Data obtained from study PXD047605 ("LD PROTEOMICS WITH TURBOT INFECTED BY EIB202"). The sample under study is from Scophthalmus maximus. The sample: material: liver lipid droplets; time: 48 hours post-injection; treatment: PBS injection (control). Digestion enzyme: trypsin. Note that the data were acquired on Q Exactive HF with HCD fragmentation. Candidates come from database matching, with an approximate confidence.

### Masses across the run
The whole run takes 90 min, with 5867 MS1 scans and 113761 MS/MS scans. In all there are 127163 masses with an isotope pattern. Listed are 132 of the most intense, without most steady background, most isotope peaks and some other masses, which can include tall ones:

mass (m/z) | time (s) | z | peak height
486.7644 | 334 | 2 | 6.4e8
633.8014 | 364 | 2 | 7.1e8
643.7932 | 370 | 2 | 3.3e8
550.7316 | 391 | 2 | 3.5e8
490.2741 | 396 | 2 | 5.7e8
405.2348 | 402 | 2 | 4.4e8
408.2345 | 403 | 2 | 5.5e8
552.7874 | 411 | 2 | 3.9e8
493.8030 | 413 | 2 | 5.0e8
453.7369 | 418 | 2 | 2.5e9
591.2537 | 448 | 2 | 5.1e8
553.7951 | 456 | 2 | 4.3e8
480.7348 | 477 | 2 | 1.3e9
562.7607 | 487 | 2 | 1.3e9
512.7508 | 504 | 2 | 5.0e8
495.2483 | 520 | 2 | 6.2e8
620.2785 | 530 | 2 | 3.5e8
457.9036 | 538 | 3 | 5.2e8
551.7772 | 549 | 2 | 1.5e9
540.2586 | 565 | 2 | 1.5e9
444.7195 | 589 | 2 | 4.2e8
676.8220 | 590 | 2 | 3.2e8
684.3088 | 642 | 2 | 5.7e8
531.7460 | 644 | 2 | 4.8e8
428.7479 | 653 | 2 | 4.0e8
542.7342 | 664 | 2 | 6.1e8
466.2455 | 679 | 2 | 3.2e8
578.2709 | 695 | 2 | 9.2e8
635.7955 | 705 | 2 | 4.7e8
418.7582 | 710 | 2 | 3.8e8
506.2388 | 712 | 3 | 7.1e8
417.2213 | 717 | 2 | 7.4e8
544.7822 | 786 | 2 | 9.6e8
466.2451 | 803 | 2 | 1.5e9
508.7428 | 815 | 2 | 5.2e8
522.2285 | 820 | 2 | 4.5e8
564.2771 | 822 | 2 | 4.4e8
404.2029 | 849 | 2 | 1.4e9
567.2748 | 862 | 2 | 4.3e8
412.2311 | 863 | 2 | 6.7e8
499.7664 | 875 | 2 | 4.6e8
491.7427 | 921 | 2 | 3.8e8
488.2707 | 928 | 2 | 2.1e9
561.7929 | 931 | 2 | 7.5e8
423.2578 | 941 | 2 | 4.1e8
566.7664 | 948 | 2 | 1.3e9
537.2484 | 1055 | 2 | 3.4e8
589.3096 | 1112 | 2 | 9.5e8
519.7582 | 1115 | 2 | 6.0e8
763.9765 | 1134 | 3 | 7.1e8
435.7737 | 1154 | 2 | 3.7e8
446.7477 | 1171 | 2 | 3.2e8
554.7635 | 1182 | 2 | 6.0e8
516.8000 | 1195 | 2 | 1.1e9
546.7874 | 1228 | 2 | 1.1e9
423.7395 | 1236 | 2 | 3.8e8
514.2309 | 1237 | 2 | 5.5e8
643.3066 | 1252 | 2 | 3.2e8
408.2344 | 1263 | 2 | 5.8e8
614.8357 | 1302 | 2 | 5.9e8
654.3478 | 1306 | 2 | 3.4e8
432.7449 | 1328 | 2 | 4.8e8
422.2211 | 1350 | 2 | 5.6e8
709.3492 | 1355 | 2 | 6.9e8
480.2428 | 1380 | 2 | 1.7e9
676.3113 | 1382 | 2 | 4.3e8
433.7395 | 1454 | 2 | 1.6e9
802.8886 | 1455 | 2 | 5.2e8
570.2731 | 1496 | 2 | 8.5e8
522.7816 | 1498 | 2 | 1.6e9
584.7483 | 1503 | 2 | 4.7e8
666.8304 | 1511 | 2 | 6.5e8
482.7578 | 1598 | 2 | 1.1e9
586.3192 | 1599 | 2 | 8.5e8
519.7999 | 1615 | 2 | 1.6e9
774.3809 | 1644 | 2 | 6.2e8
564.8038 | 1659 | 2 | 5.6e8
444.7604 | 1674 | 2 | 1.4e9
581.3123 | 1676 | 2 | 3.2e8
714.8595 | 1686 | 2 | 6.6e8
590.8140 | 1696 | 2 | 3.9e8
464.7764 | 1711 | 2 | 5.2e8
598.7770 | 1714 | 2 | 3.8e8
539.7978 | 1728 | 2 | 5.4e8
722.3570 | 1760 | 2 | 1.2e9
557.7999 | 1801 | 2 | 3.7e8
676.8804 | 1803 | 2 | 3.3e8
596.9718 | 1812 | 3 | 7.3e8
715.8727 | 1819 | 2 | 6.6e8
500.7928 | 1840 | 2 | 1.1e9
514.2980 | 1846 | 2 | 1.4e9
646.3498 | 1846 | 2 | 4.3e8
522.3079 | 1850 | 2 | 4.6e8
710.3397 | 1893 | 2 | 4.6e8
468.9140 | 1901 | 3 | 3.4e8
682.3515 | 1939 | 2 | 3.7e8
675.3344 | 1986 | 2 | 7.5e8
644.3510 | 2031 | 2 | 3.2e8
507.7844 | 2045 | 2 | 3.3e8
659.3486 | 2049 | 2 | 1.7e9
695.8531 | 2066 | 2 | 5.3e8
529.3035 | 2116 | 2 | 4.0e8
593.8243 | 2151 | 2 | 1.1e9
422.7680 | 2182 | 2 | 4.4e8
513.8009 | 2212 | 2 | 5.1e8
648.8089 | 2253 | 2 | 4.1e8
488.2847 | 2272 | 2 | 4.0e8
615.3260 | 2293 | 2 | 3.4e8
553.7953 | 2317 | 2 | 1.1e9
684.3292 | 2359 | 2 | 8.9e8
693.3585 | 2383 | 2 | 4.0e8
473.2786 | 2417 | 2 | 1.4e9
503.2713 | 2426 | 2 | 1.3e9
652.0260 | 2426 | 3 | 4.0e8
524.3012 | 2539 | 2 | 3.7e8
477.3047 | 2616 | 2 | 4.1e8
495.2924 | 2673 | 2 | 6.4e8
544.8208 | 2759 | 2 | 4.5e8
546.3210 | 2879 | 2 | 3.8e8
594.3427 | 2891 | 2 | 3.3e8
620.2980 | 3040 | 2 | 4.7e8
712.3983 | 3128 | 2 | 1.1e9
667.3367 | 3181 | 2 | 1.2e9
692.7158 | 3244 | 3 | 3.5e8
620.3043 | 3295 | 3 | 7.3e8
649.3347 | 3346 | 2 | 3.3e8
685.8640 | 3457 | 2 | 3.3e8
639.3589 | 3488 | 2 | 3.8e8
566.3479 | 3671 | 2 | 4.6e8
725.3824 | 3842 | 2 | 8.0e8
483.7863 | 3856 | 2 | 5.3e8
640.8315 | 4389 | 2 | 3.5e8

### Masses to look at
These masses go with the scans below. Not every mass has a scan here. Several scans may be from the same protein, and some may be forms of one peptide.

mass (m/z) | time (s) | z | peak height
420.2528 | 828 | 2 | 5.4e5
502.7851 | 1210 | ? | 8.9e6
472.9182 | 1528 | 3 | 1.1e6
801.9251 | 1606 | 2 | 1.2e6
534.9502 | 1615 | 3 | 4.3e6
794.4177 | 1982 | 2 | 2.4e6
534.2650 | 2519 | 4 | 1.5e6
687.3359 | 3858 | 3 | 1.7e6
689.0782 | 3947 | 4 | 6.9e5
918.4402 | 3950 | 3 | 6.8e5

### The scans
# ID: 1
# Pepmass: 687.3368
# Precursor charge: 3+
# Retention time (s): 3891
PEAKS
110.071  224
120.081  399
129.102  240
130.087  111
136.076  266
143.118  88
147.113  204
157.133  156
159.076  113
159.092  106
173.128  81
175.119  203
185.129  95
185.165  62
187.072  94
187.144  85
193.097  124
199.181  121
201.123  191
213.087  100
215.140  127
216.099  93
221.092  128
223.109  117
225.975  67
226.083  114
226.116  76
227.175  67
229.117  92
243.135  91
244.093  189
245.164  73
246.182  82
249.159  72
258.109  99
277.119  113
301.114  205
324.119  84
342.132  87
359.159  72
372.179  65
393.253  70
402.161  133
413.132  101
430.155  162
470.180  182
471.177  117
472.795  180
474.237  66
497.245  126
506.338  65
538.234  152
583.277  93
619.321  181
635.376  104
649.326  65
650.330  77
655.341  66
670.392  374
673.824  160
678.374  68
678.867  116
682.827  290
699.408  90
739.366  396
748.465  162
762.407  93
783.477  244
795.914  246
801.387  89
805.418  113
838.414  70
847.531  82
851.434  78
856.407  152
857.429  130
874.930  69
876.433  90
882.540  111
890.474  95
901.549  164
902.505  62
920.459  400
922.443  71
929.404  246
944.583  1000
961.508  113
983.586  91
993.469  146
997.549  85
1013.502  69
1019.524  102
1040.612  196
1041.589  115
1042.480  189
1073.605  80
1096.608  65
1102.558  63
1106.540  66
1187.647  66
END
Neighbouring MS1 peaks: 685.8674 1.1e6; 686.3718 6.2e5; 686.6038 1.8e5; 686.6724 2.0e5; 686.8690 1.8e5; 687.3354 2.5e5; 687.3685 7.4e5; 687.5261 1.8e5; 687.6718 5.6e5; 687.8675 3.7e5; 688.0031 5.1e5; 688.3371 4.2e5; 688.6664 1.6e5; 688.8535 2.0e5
Best candidate: (-17.03)-QTEQLIEEIHGLTDDAHK, very high
From: Uncharacterized protein (LOC118299030, A0A8D3DIM4)
Peak labels:
| m/z | ion |
|---|---|
| 147.113 | y1 |
| 856.407 | y8 |
| 993.469 | y9 |
| 497.245 | y9²⁺ |
| 1106.540 | y10 |
| 682.827 | y12²⁺ |
| 739.366 | y13²⁺ |
| 795.914 | y14²⁺ |
| 650.330 | y17³⁺ |
| 213.087 | b2 |
| 342.132 | b3 |
| 470.180 | b4 |
| 583.277 | b5 |
| 129.102 | y1-H2O |
| 130.087 | y1-NH3 |
| 838.414 | y8-H2O |
| 673.824 | y12-H2O²⁺ |
| 851.434 | y15-NH3²⁺ |
| 324.119 | b3-H2O |
| 359.159 | TEQ internal |
| 372.179 | IEE internal |
| 110.071 | imm(H) |
Likely interfering peptide: ADNEPVIELFVK (2+), giving b2 187.072, y2 246.182, b3 301.114, y3 393.253, b4 430.155, y4 506.338, y5 635.376, y6 748.465, y7 847.531, y8 944.583

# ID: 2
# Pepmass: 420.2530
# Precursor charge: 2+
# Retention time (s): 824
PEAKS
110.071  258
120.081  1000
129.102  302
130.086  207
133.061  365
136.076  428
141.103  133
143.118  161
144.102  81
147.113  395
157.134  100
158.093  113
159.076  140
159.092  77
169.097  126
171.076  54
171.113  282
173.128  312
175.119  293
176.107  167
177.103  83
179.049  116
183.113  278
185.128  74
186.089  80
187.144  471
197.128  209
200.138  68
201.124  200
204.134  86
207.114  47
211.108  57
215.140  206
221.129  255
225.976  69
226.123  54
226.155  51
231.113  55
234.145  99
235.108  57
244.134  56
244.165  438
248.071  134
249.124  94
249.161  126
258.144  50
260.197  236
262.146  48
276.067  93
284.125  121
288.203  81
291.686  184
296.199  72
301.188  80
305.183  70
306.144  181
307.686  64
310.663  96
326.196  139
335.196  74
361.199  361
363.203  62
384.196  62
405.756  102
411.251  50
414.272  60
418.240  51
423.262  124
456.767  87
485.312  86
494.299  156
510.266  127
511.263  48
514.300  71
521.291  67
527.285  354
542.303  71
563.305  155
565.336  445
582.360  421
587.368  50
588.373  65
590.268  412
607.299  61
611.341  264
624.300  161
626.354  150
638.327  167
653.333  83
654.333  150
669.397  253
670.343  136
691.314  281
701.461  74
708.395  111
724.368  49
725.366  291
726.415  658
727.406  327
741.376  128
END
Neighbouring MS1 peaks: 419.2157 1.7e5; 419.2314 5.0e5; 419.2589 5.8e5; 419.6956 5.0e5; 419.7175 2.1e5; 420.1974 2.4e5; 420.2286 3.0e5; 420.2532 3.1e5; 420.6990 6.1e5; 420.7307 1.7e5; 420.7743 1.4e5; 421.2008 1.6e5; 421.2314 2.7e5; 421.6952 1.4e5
Best candidate: LGSPALGPK, very high
From: Uncharacterized protein (LOC118299030, A0A8D3DIM4)
Peak labels:
| m/z | ion |
|---|---|
| 147.113 | y1 |
| 244.165 | y2 |
| 301.188 | y3 |
| 414.272 | y4 |
| 485.312 | y5 |
| 582.360 | y6 |
| 291.686 | y6²⁺ |
| 669.397 | y7 |
| 335.196 | y7²⁺ |
| 726.415 | y8 |
| 171.113 | b2 |
| 258.144 | b3 |
| 129.102 | y1-H2O |
| 130.086 | y1-NH3 |
| 226.155 | y2-H2O |
| 565.336 | y6-NH3 |
| 326.196 | y7-H2O²⁺ |
| 143.118 | a2 |
| 411.251 | precursor-H2O²⁺ |

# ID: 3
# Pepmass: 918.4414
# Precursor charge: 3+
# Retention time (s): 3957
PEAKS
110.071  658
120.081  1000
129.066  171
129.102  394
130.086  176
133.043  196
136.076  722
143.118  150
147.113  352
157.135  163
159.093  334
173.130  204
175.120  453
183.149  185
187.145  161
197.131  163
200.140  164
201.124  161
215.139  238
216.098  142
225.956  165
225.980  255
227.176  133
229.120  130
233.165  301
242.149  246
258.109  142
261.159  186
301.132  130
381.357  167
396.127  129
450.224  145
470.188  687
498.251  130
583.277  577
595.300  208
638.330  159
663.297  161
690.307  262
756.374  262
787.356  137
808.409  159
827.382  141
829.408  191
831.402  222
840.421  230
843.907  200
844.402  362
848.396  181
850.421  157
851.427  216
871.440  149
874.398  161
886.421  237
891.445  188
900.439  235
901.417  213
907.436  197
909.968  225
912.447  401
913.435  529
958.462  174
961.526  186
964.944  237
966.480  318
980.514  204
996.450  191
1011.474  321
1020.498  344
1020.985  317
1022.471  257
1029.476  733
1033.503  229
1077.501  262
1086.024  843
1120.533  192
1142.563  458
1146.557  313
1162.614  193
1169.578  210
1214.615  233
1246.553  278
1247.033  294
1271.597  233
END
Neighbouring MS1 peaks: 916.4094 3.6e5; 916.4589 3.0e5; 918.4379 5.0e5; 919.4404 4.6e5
Relative to scan 1, this peptide measures about 693.31 Da heavier. The peaks in common include that scan's b4, b5 and y1. Moved by the same mass, divided by the ion's charge: scan 1's y12²⁺ to 1029.476 (y18²⁺ here), y13²⁺ to 1086.024 (y19²⁺ here), y14²⁺ to 1142.563 (y20²⁺ here).
Best candidate: (-17.03)-QTEQLIEEIHGLTDDAHKFDSESK, high
From: Uncharacterized protein (LOC118299030, A0A8D3DIM4)
Peak labels:
| m/z | ion |
|---|---|
| 147.113 | y1 |
| 450.224 | y4 |
| 840.421 | y7 |
| 690.307 | y12²⁺ |
| 900.439 | y16²⁺ |
| 964.944 | y17²⁺ |
| 1029.476 | y18²⁺ |
| 1086.024 | y19²⁺ |
| 1142.563 | y20²⁺ |
| 470.188 | b4 |
| 583.277 | b5 |
| 129.102 | y1-H2O |
| 130.086 | y1-NH3 |
| 1077.501 | y19-NH3²⁺ |
| 844.402 | b15-H2O²⁺ |
| 912.447 | precursor-H2O³⁺ |
| 110.071 | imm(H) |
| 120.081 | imm(F) |

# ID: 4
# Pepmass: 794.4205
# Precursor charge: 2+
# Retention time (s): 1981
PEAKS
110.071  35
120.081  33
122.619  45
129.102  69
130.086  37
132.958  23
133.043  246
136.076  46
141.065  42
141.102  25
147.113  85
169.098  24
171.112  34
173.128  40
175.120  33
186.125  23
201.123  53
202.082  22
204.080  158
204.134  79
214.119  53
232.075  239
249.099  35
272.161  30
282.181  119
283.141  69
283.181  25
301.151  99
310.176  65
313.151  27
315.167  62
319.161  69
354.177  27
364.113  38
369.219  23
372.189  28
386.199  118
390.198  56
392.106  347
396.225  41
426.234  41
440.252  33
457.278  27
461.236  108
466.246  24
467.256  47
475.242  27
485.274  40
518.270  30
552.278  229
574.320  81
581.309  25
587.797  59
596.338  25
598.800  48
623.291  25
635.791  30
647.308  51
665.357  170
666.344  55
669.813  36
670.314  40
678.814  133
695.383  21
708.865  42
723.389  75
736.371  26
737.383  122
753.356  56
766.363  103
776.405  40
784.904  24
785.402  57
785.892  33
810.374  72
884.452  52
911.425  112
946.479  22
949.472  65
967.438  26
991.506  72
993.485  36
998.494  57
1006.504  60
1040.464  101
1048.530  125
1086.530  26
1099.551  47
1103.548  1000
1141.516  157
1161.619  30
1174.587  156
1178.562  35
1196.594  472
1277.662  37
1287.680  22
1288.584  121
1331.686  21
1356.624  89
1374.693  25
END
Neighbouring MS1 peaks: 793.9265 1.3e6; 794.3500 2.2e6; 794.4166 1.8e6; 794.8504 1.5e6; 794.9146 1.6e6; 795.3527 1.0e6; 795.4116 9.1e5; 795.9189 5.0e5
Best candidate: LGSPALGPKPPMMYK isolated at M+1, high
From: Uncharacterized protein (LOC118299030, A0A8D3DIM4)
Peak labels:
| m/z | ion |
|---|---|
| 147.113 | y1 |
| 310.176 | y2 |
| 766.363 | y6 |
| 991.506 | y8 |
| 1048.530 | y9 |
| 1161.619 | y10 |
| 581.309 | y10²⁺ |
| 665.357 | y12²⁺ |
| 708.865 | y13²⁺ |
| 737.383 | y14²⁺ |
| 171.112 | b2 |
| 426.234 | b5 |
| 596.338 | b7 |
| 1277.662 | b13 |
| 129.102 | y1-H2O |
| 130.086 | y1-NH3 |
| 785.402 | precursor-NH3²⁺ |
| 136.076 | imm(Y) |

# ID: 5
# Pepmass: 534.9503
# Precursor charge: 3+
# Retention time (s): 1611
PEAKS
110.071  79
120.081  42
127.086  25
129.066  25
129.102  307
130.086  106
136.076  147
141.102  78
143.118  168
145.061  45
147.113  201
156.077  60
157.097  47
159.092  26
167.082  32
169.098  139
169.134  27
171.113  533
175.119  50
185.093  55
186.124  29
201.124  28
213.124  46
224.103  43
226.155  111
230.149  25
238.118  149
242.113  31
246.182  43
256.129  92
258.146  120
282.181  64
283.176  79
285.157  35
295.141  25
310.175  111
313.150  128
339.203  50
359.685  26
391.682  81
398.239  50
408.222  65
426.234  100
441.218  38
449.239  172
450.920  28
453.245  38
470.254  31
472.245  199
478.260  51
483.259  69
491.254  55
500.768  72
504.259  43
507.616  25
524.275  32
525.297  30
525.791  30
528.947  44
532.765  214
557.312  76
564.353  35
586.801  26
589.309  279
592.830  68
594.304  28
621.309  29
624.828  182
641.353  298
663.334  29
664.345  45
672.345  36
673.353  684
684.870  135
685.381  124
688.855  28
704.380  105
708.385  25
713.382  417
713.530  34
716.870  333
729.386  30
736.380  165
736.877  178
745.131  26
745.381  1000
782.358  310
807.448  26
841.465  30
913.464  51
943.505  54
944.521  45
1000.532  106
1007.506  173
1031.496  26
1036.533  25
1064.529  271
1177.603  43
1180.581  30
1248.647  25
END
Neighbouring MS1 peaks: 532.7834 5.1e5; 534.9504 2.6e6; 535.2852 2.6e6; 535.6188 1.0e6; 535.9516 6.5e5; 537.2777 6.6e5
Compared with scan 2, the neutral mass is about 763.34 Da heavier. Shared peaks include scan 2's b2, b3 and y1. Shifted by that mass, divided by the ion's charge: that scan's y2 to 1007.506 (y8 here), y3 to 1064.529 (y9 here), y4 to 1177.603 (y10 here), y5 to 1248.647 (y11 here), y6²⁺ to 673.353 (y12²⁺ here).
Best candidate: LGSPALGPKPPM(+15.99)MYK, high
From: Uncharacterized protein (LOC118299030, A0A8D3DIM4)
Peak labels:
| m/z | ion |
|---|---|
| 147.113 | y1 |
| 310.175 | y2 |
| 441.218 | y3 |
| 782.358 | y6 |
| 391.682 | y6²⁺ |
| 1007.506 | y8 |
| 504.259 | y8²⁺ |
| 1064.529 | y9 |
| 532.765 | y9²⁺ |
| 1177.603 | y10 |
| 589.309 | y10²⁺ |
| 1248.647 | y11 |
| 624.828 | y11²⁺ |
| 673.353 | y12²⁺ |
| 449.239 | y12³⁺ |
| 716.870 | y13²⁺ |
| 745.381 | y14²⁺ |
| 171.113 | b2 |
| 258.146 | b3 |
| 426.234 | b5 |
| 129.102 | y1-H2O |
| 130.086 | y1-NH3 |
| 621.309 | y5-CH4SO |
| 359.685 | y6-CH4SO²⁺ |
| 943.505 | y8-CH4SO |
| 1000.532 | y9-CH4SO |
| 500.768 | y9-CH4SO²⁺ |
| 557.312 | y10-CH4SO²⁺ |
| 592.830 | y11-CH4SO²⁺ |
| 641.353 | y12-CH4SO²⁺ |
| 684.870 | y13-CH4SO²⁺ |
| 713.382 | y14-CH4SO²⁺ |
| 736.380 | y14-H2O²⁺ |
| 408.222 | b5-H2O |
| 143.118 | a2 |
| 230.149 | a3 |
| 398.239 | a5 |
| 528.947 | precursor-H2O³⁺ |
| 141.102 | PA-CO internal |
| 145.061 | GS internal |
| 157.097 | SP-CO internal |
| 167.082 | SP-H2O internal |
| 169.098 | PA internal |
| 185.093 | SP internal |
| 224.103 | GSP-H2O internal |
| 226.155 | PK internal |
| 238.118 | SPA-H2O internal |
| 242.113 | GSP internal |
| 256.129 | SPA internal |
| 282.181 | PAL internal |
| 283.176 | GPK internal |
| 313.150 | GSPA internal |
| 339.203 | PALG internal |
| 564.353 | PALGPK internal |
| 136.076 | imm(Y) |
| 736.877 | y14-H2O²⁺ isotope |

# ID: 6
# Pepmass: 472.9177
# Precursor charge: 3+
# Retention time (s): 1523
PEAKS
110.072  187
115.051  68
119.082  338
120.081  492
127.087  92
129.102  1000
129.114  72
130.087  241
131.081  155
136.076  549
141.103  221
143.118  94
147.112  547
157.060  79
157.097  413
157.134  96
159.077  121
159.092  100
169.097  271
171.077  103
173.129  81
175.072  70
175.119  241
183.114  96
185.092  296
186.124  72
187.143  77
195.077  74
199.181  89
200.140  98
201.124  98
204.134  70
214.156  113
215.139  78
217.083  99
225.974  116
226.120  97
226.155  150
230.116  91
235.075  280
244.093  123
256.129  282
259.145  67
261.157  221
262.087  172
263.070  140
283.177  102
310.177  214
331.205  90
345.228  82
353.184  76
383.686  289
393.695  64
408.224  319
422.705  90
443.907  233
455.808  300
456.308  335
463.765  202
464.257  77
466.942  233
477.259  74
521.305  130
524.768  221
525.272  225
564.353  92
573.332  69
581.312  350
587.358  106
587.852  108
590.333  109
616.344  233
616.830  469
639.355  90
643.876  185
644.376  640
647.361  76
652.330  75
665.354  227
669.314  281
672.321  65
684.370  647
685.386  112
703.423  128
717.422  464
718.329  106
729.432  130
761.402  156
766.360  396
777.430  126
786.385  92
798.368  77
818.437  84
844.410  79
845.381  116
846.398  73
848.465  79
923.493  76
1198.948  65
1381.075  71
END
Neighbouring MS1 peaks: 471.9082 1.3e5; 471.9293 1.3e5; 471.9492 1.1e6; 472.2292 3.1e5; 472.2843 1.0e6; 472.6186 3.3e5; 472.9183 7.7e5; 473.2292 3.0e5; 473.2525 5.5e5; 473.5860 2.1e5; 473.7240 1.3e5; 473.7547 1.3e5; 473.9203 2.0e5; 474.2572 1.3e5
Best candidate: SPALGPKPPMMYK, very high
From: Uncharacterized protein (LOC118299030, A0A8D3DIM4)
Peak labels:
| m/z | ion |
|---|---|
| 147.112 | y1 |
| 310.177 | y2 |
| 669.314 | y5 |
| 766.360 | y6 |
| 383.686 | y6²⁺ |
| 524.768 | y9²⁺ |
| 581.312 | y10²⁺ |
| 616.830 | y11²⁺ |
| 665.354 | y12²⁺ |
| 443.907 | y12³⁺ |
| 185.092 | b2 |
| 256.129 | b3 |
| 129.102 | y1-H2O |
| 130.087 | y1-NH3 |
| 408.224 | b5-H2O |
| 157.097 | a2 |
| 283.177 | GPK internal |
| 564.353 | PALGPK internal |
| 136.076 | imm(Y) |
| 525.272 | y9²⁺ isotope |

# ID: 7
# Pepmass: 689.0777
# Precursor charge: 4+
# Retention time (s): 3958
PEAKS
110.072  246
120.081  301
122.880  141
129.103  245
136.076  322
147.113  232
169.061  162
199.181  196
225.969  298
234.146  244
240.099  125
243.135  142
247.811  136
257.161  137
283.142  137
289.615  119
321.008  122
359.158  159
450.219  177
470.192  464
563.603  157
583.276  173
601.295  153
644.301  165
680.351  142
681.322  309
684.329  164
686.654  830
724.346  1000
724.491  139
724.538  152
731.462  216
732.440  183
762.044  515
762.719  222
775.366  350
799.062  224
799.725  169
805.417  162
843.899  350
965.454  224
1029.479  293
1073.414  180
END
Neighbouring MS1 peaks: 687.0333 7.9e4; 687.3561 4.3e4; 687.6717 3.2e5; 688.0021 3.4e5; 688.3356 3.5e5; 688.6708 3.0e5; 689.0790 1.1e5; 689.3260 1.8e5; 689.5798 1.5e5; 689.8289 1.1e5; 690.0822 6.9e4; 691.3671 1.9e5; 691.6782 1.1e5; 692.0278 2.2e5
Same neutral mass as scan 3, in a different charge state and at about the same time. Shared peaks include that scan's b4, b5, y1, y4 and y18²⁺.
Best candidate: (-17.03)-QTEQLIEEIHGLTDDAHKFDSESK, high
From: Uncharacterized protein (LOC118299030, A0A8D3DIM4)
Peak labels:
| m/z | ion |
|---|---|
| 147.113 | y1 |
| 234.146 | y2 |
| 450.219 | y4 |
| 775.366 | y14²⁺ |
| 843.899 | y15²⁺ |
| 1029.479 | y18²⁺ |
| 686.654 | y18³⁺ |
| 724.346 | y19³⁺ |
| 762.044 | y20³⁺ |
| 470.192 | b4 |
| 583.276 | b5 |
| 681.322 | b18³⁺ |
| 129.103 | y1-H2O |
| 243.135 | IE internal |
| 359.158 | TEQ internal |
| 110.072 | imm(H) |
| 120.081 | imm(F) |

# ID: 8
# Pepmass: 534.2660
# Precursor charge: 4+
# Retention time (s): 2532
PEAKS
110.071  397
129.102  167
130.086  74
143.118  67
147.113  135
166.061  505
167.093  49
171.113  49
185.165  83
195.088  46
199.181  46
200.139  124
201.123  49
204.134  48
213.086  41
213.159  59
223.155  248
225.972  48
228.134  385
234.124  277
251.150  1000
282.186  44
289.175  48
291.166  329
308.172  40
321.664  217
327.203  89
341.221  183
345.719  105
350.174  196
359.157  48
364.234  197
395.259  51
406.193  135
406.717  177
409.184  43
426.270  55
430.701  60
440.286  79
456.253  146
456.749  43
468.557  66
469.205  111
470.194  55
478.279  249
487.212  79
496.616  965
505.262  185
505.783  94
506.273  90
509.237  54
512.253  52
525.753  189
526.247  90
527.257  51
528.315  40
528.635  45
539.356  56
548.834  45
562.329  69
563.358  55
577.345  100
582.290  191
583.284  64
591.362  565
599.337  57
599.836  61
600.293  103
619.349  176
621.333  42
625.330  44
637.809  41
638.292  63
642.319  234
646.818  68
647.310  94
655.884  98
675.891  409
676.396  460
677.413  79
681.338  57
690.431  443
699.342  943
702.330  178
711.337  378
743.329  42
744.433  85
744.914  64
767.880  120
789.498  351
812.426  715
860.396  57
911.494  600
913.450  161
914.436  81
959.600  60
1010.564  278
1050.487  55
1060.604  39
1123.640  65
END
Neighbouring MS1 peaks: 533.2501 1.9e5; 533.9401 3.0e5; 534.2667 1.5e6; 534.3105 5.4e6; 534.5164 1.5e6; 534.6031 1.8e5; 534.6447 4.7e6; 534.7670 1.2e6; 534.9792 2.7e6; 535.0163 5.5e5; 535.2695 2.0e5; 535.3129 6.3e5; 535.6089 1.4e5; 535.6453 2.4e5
Best candidate: QTEQLIEEIHGLTDDAH(+57.02)K, moderate; or QTEQLIEEIHGLTDD(+57.02)AHK, very low
Too few site-determining ions to place the modification firmly.
From: Uncharacterized protein (LOC118299030, A0A8D3DIM4), if the peptide is right
Peak labels (first sequence):
| m/z | ion |
|---|---|
| 147.113 | y1 |
| 527.257 | y4 |
| 743.329 | y6 |
| 913.450 | y8 |
| 1050.487 | y9 |
| 525.753 | y9²⁺ |
| 582.290 | y10²⁺ |
| 646.818 | y11²⁺ |
| 711.337 | y12²⁺ |
| 767.880 | y13²⁺ |
| 512.253 | y13³⁺ |
| 359.157 | b3 |
| 487.212 | b4 |
| 600.293 | b5 |
| 129.102 | y1-H2O |
| 130.086 | y1-NH3 |
| 509.237 | y4-H2O |
| 637.809 | y11-H2O²⁺ |
| 638.292 | y11-NH3²⁺ |
| 702.330 | y12-H2O²⁺ |
| 213.086 | b2-NH3 |
| 469.205 | b4-H2O |
| 470.194 | b4-NH3 |
| 583.284 | b5-NH3 |
| 110.071 | imm(H) |

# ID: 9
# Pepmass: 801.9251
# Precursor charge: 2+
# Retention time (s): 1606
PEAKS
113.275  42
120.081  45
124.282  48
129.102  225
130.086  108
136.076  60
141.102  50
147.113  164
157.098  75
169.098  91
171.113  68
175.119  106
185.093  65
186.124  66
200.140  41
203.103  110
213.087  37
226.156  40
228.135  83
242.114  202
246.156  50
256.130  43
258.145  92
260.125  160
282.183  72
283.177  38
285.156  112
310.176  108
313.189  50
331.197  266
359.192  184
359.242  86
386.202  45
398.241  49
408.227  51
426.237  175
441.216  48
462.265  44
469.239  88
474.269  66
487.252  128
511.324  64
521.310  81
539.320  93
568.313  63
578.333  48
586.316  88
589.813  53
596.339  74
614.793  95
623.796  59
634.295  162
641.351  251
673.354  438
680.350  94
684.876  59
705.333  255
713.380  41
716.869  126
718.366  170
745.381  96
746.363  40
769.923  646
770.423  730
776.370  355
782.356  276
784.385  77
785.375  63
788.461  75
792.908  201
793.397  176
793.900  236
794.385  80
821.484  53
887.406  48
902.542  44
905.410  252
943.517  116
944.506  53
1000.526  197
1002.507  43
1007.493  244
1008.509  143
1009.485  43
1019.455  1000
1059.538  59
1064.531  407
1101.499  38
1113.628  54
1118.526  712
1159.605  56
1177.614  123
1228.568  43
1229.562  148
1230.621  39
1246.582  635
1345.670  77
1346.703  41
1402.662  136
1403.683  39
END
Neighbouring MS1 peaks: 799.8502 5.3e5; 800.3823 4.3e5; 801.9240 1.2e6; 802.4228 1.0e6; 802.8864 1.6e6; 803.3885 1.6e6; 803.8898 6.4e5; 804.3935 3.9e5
Same neutral mass as scan 5, in a different charge state and at about the same time. Recurring here: scan 5's y3, y6, y8, y9, y10, y12²⁺, y13²⁺ and y14²⁺.
Best candidate: LGSPALGPKPPM(+15.99)MYK, high
From: Uncharacterized protein (LOC118299030, A0A8D3DIM4)
Peak labels:
| m/z | ion |
|---|---|
| 147.113 | y1 |
| 310.176 | y2 |
| 441.216 | y3 |
| 782.356 | y6 |
| 1007.493 | y8 |
| 1064.531 | y9 |
| 1177.614 | y10 |
| 673.354 | y12²⁺ |
| 716.869 | y13²⁺ |
| 745.381 | y14²⁺ |
| 171.113 | b2 |
| 258.145 | b3 |
| 426.237 | b5 |
| 539.320 | b6 |
| 596.339 | b7 |
| 821.484 | b9 |
| 129.102 | y1-H2O |
| 130.086 | y1-NH3 |
| 1000.526 | y9-CH4SO |
| 641.351 | y12-CH4SO²⁺ |
| 713.380 | y14-CH4SO²⁺ |
| 408.227 | b5-H2O |
| 521.310 | b6-H2O |
| 578.333 | b7-H2O |
| 398.241 | a5 |
| 511.324 | a6 |
| 769.923 | precursor-CH4SO²⁺ |
| 792.908 | precursor-H2O²⁺ |
| 242.114 | GSP internal |
| 256.130 | SPA internal |
| 282.183 | PAL internal |
| 283.177 | GPK internal |
| 136.076 | imm(Y) |
| 770.423 | precursor-CH4SO²⁺ isotope |
Likely interfering peptide: TTGVQVNEAAC(+57.02)DLAR (2+), giving y1 175.119, b2 203.103, y2 246.156, b3 260.125, b4 359.192, y3 359.242, y4 474.269, b5 487.252, b6 586.316, y5 634.295, y6 705.333, y7 776.370, y8 905.410, y9 1019.455, y10 1118.526, y11 1246.582

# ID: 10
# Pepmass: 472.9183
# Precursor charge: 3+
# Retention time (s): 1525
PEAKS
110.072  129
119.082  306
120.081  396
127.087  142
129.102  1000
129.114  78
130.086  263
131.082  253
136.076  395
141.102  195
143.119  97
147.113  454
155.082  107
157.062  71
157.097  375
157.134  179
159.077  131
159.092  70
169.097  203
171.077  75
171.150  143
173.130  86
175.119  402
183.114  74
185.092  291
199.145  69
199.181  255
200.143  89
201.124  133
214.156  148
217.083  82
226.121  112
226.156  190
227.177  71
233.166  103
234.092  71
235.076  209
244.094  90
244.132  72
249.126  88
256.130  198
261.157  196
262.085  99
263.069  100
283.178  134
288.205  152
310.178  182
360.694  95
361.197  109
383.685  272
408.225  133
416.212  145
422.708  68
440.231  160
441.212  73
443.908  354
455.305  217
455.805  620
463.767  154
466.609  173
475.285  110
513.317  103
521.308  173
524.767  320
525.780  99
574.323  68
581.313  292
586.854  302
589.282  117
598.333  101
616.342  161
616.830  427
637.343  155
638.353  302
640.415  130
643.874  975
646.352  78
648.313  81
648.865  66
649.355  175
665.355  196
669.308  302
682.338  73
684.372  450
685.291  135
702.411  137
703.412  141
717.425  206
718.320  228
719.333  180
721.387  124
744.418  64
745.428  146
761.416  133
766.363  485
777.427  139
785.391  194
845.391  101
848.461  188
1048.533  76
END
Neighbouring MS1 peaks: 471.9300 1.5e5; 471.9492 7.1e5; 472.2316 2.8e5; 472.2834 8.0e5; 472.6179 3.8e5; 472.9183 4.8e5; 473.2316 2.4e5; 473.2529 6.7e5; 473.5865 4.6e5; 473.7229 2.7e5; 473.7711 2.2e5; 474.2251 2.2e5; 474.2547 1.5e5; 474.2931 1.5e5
The same precursor as scan 6 and at about the same time. Recurring here: that scan's y5, y6, y6²⁺, y9²⁺, y10²⁺, y11²⁺, y12²⁺ and y12³⁺.
Best candidate: SPALGPKPPMMYK, very high
From: Uncharacterized protein (LOC118299030, A0A8D3DIM4)
Peak labels:
| m/z | ion |
|---|---|
| 147.113 | y1 |
| 310.178 | y2 |
| 441.212 | y3 |
| 669.308 | y5 |
| 766.363 | y6 |
| 383.685 | y6²⁺ |
| 1048.533 | y9 |
| 524.767 | y9²⁺ |
| 581.313 | y10²⁺ |
| 616.830 | y11²⁺ |
| 665.355 | y12²⁺ |
| 443.908 | y12³⁺ |
| 185.092 | b2 |
| 256.130 | b3 |
| 129.102 | y1-H2O |
| 130.086 | y1-NH3 |
| 408.225 | b5-H2O |
| 157.097 | a2 |
| 283.178 | GPK internal |
| 682.338 | PKPPMM internal |
| 136.076 | imm(Y) |

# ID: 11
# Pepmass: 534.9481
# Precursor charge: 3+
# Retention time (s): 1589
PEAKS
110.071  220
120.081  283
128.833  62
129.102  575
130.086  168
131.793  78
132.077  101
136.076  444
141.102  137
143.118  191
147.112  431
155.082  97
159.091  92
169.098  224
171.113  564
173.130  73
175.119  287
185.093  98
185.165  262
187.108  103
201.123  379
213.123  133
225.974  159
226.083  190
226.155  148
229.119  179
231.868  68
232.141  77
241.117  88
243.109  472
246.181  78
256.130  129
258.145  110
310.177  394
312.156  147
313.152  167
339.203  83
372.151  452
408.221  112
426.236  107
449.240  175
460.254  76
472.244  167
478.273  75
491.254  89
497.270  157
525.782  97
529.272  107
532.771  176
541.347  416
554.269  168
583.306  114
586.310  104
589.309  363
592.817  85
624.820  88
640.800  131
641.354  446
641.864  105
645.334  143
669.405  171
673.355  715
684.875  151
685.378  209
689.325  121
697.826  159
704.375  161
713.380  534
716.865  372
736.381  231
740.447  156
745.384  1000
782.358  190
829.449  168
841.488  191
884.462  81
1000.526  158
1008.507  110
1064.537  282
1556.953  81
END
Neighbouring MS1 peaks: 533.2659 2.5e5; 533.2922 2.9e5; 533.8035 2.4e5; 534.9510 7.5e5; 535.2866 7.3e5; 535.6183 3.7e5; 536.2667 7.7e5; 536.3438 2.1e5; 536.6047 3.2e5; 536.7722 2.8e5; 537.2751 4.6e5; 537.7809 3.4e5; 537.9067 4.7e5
The same precursor as scan 5 and at about the same time. Recurring here: scan 5's y9, y9²⁺, y10²⁺, y11²⁺, y12²⁺, y12³⁺, y13²⁺ and y14²⁺.
Best candidate: LGSPALGPKPPM(+15.99)MYK, low; or LGSPALGPKPPMM(+15.99)YK, very low
Too few site-determining ions to place the modification firmly.
From: Uncharacterized protein (LOC118299030, A0A8D3DIM4)
Peak labels (first sequence):
| m/z | ion |
|---|---|
| 147.112 | y1 |
| 310.177 | y2 |
| 782.358 | y6 |
| 1064.537 | y9 |
| 532.771 | y9²⁺ |
| 589.309 | y10²⁺ |
| 624.820 | y11²⁺ |
| 673.355 | y12²⁺ |
| 449.240 | y12³⁺ |
| 716.865 | y13²⁺ |
| 745.384 | y14²⁺ |
| 171.113 | b2 |
| 258.145 | b3 |
| 426.236 | b5 |
| 129.102 | y1-H2O |
| 130.086 | y1-NH3 |
| 1000.526 | y9-CH4SO |
| 641.354 | y12-CH4SO²⁺ |
| 684.875 | y13-CH4SO²⁺ |
| 713.380 | y14-CH4SO²⁺ |
| 736.381 | y14-H2O²⁺ |
| 408.221 | b5-H2O |
| 143.118 | a2 |
| 529.272 | precursor-NH3³⁺ |
| 256.130 | SPA internal |
| 313.152 | GSPA internal |
| 339.203 | PALG internal |
| 136.076 | imm(Y) |
| 685.378 | y13-CH4SO²⁺ isotope |

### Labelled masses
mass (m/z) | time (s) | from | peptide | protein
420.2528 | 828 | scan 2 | LGSPALGPK | Uncharacterized protein (A0A8D3DIM4)
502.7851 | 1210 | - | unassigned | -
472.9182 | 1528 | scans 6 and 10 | SPALGPKPPMMYK | Uncharacterized protein (A0A8D3DIM4)
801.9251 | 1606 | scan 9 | LGSPALGPKPPM(+15.99)MYK | Uncharacterized protein (A0A8D3DIM4)
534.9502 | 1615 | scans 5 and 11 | LGSPALGPKPPM(+15.99)MYK | Uncharacterized protein (A0A8D3DIM4)
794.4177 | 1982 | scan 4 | LGSPALGPKPPMMYK isolated at M+1 | Uncharacterized protein (A0A8D3DIM4)
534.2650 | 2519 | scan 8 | QTEQLIEEIHGLTDDAH(+57.02)K (uncertain) | Uncharacterized protein (A0A8D3DIM4), if the peptide is right
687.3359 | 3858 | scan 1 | (-17.03)-QTEQLIEEIHGLTDDAHK | Uncharacterized protein (A0A8D3DIM4)
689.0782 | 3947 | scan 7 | (-17.03)-QTEQLIEEIHGLTDDAHKFDSESK | Uncharacterized protein (A0A8D3DIM4)
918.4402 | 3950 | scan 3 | (-17.03)-QTEQLIEEIHGLTDDAHKFDSESK | Uncharacterized protein (A0A8D3DIM4)

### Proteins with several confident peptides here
- Scans 1, 2, 3, 4, 5, 6, 7, 9, 10 and 11: 5 peptides of Uncharacterized protein (LOC118299030, A0A8D3DIM4). These scans cover residues 385-408 and 411-425 of its 683 residues. Scan 8 may belong here too.